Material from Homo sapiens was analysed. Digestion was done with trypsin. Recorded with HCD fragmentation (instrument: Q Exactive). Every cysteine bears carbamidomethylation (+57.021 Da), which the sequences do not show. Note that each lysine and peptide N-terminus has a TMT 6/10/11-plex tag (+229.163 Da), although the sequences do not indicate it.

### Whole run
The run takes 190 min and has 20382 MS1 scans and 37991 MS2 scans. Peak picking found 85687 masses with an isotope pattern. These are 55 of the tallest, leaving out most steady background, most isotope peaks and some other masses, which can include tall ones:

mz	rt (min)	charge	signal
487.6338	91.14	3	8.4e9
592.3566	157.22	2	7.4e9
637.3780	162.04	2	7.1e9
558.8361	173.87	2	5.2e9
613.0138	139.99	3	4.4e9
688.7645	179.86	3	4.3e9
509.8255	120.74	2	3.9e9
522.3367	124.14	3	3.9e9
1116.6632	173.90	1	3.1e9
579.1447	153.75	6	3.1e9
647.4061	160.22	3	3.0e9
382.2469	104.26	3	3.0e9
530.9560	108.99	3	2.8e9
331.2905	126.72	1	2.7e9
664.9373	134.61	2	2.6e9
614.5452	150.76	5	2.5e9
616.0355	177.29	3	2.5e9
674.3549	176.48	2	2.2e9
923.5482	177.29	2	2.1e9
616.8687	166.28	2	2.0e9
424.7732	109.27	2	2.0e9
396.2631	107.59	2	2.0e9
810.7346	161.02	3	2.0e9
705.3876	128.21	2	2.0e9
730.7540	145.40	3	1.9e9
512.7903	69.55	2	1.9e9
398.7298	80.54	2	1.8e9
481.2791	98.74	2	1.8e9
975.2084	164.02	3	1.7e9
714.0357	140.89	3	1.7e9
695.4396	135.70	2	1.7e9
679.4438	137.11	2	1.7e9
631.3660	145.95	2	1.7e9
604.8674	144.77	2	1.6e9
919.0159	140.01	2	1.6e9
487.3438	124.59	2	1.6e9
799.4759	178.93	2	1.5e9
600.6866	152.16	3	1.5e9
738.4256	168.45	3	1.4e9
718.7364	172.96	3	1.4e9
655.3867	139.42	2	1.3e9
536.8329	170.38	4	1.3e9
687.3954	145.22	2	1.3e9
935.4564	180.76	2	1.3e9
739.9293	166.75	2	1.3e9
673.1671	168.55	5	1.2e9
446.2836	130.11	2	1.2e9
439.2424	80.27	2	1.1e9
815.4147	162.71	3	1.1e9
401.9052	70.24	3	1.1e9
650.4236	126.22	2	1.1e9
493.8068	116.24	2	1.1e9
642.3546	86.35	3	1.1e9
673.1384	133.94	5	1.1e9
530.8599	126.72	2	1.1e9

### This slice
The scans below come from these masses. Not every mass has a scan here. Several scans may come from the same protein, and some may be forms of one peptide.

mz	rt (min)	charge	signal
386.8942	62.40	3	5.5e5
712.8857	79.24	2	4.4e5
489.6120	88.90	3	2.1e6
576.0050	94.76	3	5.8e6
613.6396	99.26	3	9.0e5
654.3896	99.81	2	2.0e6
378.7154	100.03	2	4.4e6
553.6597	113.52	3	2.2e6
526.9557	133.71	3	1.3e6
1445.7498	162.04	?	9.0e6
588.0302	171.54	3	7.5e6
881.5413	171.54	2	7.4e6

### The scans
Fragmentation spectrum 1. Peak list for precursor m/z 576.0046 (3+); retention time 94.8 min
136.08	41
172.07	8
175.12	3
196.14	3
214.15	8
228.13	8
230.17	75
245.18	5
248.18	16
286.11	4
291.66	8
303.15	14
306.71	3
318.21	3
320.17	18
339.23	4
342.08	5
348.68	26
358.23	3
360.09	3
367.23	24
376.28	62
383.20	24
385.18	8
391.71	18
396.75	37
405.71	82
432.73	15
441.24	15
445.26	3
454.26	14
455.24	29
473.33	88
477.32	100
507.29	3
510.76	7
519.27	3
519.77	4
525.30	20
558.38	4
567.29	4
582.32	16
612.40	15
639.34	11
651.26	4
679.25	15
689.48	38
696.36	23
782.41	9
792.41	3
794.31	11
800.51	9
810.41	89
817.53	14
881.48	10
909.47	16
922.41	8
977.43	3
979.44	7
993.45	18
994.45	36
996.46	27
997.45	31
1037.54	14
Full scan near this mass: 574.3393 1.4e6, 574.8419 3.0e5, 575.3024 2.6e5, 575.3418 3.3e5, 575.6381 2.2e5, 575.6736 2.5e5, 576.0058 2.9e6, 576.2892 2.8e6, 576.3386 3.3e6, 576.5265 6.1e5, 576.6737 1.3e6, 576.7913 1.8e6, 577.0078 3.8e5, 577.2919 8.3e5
Call: HSAGGGNVQIVTK (prob. 99%)
Ions assigned:
172.07	internal GN
228.13	internal VQ
230.17	whole tag
286.11	internal GGGN
291.66	b4^2+
320.17	b5^2+
339.23	a1
348.68	b6^2+
367.23	b1
376.28	y1
405.71	b7^2+
454.26	b2
455.24	b8^2+
477.32	y2
507.29	b3-H2O
510.76	b9-NH3^2+
519.27	b9^2+
525.30	b3
558.38	y3-H2O
582.32	b4
639.34	b5
689.48	y4
696.36	b6
782.41	a7
800.51	y5-NH3
810.41	b7
817.53	y5
881.48	a8
909.47	b8
1037.54	b9

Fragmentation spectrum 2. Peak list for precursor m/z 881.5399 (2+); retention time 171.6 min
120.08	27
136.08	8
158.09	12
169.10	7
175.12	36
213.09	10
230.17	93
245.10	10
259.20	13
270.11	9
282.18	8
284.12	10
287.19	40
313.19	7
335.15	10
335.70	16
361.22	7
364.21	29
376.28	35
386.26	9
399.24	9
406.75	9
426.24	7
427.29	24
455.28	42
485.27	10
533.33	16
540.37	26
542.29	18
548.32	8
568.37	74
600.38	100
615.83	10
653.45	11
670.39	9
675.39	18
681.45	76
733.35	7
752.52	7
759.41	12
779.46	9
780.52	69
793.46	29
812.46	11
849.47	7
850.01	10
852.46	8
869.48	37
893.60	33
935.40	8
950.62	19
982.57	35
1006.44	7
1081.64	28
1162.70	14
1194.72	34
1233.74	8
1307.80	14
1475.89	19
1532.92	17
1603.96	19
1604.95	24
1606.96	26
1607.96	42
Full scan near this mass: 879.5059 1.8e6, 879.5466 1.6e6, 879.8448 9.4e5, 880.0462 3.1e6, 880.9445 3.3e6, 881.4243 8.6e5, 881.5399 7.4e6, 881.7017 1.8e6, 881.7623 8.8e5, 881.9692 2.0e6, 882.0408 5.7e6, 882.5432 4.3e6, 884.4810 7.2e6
Call: GPALLVLGPDAIQLR (prob. 99%)
Ions assigned:
158.09	y1-NH3
169.10	internal PA
175.12	y1
213.09	internal PD
230.17	whole tag
259.20	a1
270.11	internal GPD
282.18	internal PAL
284.12	internal PDA
287.19	b1
313.19	internal AIQ
399.24	y3-NH3
426.24	y8-H2O^2+
427.29	a3
455.28	b3
540.37	a4
568.37	b4
600.38	y5
653.45	a5
681.45	b5
752.52	a6
780.52	b6
812.46	y7
852.46	y8-NH3
869.48	y8
893.60	b7
950.62	b8
982.57	y9
1081.64	y10
1162.70	b10
1194.72	y11
1233.74	b11
1307.80	y12
1475.89	y14

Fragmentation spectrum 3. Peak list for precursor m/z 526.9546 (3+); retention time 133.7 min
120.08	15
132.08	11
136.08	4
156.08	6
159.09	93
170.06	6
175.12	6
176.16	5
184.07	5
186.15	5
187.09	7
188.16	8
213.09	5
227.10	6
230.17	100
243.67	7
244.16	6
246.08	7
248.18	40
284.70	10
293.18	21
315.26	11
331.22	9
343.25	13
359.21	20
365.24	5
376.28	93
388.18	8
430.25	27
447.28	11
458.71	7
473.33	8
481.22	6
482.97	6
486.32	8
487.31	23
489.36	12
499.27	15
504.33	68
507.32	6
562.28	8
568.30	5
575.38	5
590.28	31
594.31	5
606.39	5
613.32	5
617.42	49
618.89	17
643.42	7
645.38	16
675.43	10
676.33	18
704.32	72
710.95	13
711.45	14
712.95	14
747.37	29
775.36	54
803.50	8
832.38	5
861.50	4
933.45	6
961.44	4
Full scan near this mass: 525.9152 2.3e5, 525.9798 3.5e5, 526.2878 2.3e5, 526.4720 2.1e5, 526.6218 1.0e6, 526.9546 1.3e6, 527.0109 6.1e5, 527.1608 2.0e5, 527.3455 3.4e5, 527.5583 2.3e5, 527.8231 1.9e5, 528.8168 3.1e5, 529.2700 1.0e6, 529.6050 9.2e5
Call: EACNAWLQK at M+1 (prob. 99%)
Ions assigned:
159.09	imm. W
230.17	whole tag
244.16	y2-NH3^2+
331.22	a1
359.21	b1
376.28	y1
430.25	b2
486.32	y2-H2O
487.31	y2-NH3
499.27	internal AWLQ
504.33	y2
562.28	a3
590.28	b3
617.42	y3
676.33	a4
704.32	b4
747.37	a5
775.36	b5
803.50	y4
933.45	a6
961.44	b6

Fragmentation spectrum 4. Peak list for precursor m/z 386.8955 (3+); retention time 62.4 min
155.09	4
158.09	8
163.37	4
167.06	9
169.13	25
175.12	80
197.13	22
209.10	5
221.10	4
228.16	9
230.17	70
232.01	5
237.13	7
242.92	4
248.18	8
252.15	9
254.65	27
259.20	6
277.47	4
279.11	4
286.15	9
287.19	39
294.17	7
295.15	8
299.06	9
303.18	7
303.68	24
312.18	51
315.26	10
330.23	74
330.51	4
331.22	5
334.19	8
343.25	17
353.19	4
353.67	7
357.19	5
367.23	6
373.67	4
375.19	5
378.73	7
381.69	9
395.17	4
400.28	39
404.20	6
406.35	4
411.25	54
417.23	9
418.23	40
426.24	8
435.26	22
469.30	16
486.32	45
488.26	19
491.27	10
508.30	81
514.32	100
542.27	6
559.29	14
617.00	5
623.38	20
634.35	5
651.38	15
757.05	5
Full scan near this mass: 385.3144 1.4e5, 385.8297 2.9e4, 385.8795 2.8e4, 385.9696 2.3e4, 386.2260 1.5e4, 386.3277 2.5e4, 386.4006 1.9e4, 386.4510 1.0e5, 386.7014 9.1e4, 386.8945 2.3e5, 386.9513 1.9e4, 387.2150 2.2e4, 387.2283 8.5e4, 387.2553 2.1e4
Call: LGNHPVHR (prob. 99%)
Ions assigned:
158.09	y1-NH3
169.13	internal PV-CO
175.12	y1
197.13	internal PV
230.17	whole tag
237.13	internal VH
254.65	y4^2+
294.17	y2-H2O
295.15	y2-NH3
312.18	y2
315.26	a1
334.19	internal HPV
343.25	b1
400.28	b2
411.25	y3
486.32	a3
491.27	y4-NH3
508.30	y4
514.32	b3
623.38	a4
634.35	b4-NH3
651.38	b4

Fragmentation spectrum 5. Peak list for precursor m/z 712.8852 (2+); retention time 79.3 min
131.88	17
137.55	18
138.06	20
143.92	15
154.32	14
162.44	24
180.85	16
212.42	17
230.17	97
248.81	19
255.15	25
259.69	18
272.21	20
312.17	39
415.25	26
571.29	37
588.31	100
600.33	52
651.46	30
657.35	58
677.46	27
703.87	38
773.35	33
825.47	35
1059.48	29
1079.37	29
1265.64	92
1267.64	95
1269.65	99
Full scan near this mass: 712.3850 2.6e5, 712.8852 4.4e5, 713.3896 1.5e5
Call: unknown

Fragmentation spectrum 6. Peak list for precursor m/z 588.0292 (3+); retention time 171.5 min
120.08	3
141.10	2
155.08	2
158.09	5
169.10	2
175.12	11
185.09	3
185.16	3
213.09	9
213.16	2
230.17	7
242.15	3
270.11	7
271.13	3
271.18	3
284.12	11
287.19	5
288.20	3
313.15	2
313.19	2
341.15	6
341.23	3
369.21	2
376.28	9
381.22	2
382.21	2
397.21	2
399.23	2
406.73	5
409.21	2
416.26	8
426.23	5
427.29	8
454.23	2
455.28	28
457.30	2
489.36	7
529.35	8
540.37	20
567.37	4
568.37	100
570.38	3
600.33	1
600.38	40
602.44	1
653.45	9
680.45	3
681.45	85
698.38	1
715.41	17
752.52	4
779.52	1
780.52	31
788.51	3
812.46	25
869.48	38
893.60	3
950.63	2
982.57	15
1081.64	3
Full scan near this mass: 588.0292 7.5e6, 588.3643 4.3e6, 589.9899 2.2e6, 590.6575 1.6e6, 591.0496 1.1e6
Same neutral mass as scan 2, at another charge and at about the same time. The peaks in common include scan 2's b7, b8, y1, y5, y7, y8, y9 and y10.
Call: GPALLVLGPDAIQLR (prob. 99%)
Ions assigned:
141.10	internal PA-CO
155.08	internal GP
158.09	y1-NH3
169.10	internal PA
175.12	y1
185.09	internal PD-CO
185.16	internal LV-CO
213.09	internal PD
213.16	internal LV
230.17	whole tag
242.15	internal IQ
270.11	internal GPD
271.18	y2-NH3
284.12	internal PDA
287.19	b1
288.20	y2
313.19	internal AIQ
341.15	internal GPDA
397.21	internal PDAI
399.23	y3-NH3
406.73	y7^2+
416.26	y3
427.29	a3
455.28	b3
529.35	y4
540.37	a4
568.37	b4
600.38	y5
653.45	a5
681.45	b5
698.38	y6-NH3
715.41	y6
752.52	a6
780.52	b6
812.46	y7
869.48	y8
893.60	b7
950.63	b8
982.57	y9
1081.64	y10

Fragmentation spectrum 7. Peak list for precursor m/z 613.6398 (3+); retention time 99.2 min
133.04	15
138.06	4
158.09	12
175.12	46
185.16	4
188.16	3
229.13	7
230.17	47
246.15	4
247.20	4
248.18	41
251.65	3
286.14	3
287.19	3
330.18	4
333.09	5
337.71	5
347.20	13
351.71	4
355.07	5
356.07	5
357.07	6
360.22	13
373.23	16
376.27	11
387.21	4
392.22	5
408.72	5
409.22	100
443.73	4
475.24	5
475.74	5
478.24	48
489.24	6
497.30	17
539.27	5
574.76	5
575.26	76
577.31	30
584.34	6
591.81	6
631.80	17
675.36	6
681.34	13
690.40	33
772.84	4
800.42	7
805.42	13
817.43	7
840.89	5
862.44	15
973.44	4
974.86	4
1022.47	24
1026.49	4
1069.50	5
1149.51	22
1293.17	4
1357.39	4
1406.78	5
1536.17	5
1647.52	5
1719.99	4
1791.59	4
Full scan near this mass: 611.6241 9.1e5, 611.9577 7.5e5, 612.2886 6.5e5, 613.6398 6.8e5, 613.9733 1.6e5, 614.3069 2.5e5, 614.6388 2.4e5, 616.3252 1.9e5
Call: RGASTDCGDLVMTAR (prob. 99%)
Ions assigned:
133.04	imm. C(cam)
158.09	y1-NH3
175.12	y1
229.13	y2-NH3
230.17	whole tag
246.15	y2
286.14	internal GDL
330.18	y3-NH3
333.09	internal DCG
347.20	y3
351.71	b5^2+
409.22	b6^2+
478.24	y4
489.24	b7^2+
497.30	b3-NH3
575.26	b9^2+
577.31	y5
584.34	b4-NH3
631.80	b10^2+
681.34	b11^2+
690.40	y6
800.42	b6-NH3
805.42	y7
817.43	b6
862.44	y8
1022.47	y9
1149.51	b9

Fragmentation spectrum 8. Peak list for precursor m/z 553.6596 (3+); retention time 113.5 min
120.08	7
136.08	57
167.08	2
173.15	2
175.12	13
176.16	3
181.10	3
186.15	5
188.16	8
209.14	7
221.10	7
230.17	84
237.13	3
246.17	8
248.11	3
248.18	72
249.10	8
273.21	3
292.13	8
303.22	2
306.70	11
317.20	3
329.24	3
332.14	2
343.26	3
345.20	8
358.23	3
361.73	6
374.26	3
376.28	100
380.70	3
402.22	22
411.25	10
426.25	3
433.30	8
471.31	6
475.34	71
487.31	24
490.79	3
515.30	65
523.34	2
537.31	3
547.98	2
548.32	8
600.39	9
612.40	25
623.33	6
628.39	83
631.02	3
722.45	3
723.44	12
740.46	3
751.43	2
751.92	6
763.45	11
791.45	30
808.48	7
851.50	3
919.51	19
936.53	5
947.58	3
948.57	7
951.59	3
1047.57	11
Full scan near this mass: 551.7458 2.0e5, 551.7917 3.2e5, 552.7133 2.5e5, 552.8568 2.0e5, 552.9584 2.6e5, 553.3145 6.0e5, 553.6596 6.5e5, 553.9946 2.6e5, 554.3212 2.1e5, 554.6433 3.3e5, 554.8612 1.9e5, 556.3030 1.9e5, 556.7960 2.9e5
Call: DGILYQQHVK (prob. 99%)
Ions assigned:
136.08	imm. Y
209.14	internal HV-CO
230.17	whole tag
237.13	internal HV
292.13	internal YQ
306.70	y3^2+
317.20	a1
345.20	b1
376.28	y1
402.22	b2
426.25	y5-NH3^2+
475.34	y2
487.31	a3
515.30	b3
547.98	p-NH3^3+
600.39	a4
612.40	y3
628.39	b4
722.45	y4-H2O
723.44	y4-NH3
740.46	y4
763.45	a5
791.45	b5
851.50	y5-NH3
919.51	b6
1047.57	b7

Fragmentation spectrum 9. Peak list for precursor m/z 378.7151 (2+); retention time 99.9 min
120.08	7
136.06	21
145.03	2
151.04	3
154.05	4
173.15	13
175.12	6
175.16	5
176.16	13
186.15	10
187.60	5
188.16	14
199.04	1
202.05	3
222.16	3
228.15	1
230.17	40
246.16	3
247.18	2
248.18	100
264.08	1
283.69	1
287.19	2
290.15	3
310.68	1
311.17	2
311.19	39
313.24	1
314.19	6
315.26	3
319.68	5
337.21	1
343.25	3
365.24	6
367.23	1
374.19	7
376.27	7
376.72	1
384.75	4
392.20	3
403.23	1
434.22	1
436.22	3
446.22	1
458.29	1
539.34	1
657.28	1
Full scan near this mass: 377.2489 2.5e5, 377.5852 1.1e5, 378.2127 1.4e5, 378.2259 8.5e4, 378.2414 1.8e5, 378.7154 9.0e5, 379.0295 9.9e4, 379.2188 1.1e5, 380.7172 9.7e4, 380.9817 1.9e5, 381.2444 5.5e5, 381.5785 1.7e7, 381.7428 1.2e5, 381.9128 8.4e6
Call: no reliable match

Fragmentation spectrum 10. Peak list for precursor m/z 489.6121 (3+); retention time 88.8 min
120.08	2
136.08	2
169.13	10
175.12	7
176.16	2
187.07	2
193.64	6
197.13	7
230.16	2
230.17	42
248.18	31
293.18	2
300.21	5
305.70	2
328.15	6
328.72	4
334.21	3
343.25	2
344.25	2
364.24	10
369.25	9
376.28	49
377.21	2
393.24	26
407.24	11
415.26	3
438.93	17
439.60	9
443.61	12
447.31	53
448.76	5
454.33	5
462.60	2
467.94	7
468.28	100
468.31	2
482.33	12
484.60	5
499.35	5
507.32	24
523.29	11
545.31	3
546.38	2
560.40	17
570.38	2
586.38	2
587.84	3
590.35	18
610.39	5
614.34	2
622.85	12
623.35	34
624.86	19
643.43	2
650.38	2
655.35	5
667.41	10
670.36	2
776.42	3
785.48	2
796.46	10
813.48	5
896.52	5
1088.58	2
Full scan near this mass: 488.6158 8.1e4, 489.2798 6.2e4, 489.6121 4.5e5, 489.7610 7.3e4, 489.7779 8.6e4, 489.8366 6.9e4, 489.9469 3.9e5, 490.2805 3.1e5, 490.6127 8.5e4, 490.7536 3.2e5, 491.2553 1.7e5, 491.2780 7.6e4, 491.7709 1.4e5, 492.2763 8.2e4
Call: RLQGEM[+15.9949]MK (prob. 98%)
Ions assigned:
193.64	b1^2+
230.17	whole tag
305.70	b3-NH3^2+
334.21	b4-NH3^2+
376.28	y1
407.24	b5^2+
468.28	p-CH4SO^3+
482.33	b2-NH3
499.35	b2
507.32	y2
590.35	y3-CH4SO
610.39	b3-NH3
667.41	b4-NH3
776.42	y5-CH4SO
785.48	a5
796.46	b5-NH3
813.48	b5
896.52	b6-CH4SO

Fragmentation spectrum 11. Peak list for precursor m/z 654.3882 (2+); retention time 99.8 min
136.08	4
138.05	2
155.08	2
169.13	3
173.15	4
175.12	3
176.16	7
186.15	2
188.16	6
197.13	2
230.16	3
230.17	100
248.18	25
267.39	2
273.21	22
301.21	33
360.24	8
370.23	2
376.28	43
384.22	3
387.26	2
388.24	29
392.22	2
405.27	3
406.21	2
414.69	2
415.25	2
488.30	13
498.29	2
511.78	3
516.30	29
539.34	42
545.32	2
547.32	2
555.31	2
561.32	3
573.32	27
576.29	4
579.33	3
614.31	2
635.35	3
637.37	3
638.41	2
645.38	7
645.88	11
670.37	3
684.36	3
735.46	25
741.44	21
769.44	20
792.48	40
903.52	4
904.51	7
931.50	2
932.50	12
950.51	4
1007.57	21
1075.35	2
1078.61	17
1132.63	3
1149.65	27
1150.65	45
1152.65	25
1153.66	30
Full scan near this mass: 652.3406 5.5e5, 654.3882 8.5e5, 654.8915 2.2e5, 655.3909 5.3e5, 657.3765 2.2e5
Call: ASQGPVYK (prob. 99%)
Ions assigned:
136.08	imm. Y
155.08	internal GP
169.13	internal PV-CO
197.13	internal PV
230.17	whole tag
273.21	a1
301.21	b1
360.24	a2
370.23	b2-H2O
376.28	y1
388.24	b2
488.30	a3
498.29	b3-H2O
516.30	b3
539.34	y2
545.32	a4
555.31	b4-H2O
573.32	b4
638.41	y3
645.38	p-H2O^2+
645.88	p-NH3^2+
670.37	b5
735.46	y4
741.44	a6
769.44	b6
792.48	y5
903.52	y6-NH3
904.51	a7
932.50	b7
1007.57	y7

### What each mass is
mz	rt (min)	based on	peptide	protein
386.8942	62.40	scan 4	LGNHPVHR	C1RL
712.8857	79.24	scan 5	unassigned	-
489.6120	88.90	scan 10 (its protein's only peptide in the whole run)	RLQGEM[+15.9949]MK	VAPA (rests on one peptide)
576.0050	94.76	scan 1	HSAGGGNVQIVTK	a variant or close relative of MAP2
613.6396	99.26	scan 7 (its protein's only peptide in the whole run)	RGASTDCGDLVMTAR	RNASEL (rests on one peptide)
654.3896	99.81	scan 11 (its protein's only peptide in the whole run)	ASQGPVYK	CARHSP1 (rests on one peptide)
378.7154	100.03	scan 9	unassigned	-
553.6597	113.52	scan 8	DGILYQQHVK	DOK3
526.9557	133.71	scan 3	EACNAWLQK at M+1	C1RL
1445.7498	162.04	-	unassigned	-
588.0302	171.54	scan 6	GPALLVLGPDAIQLR	DOK3
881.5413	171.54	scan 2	GPALLVLGPDAIQLR	DOK3

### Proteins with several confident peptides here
- Scans 2, 6 and 8: 2 peptides of Docking protein 3 (DOK3, Q7L591). These scans cover residues 66-75 and 234-248 of its 496 residues.
- Scans 3 and 4: 2 peptides of Complement C1r subcomponent-like protein (C1RL, Q9NZP8). These scans cover residues 314-321 and 400-408 of its 487 residues.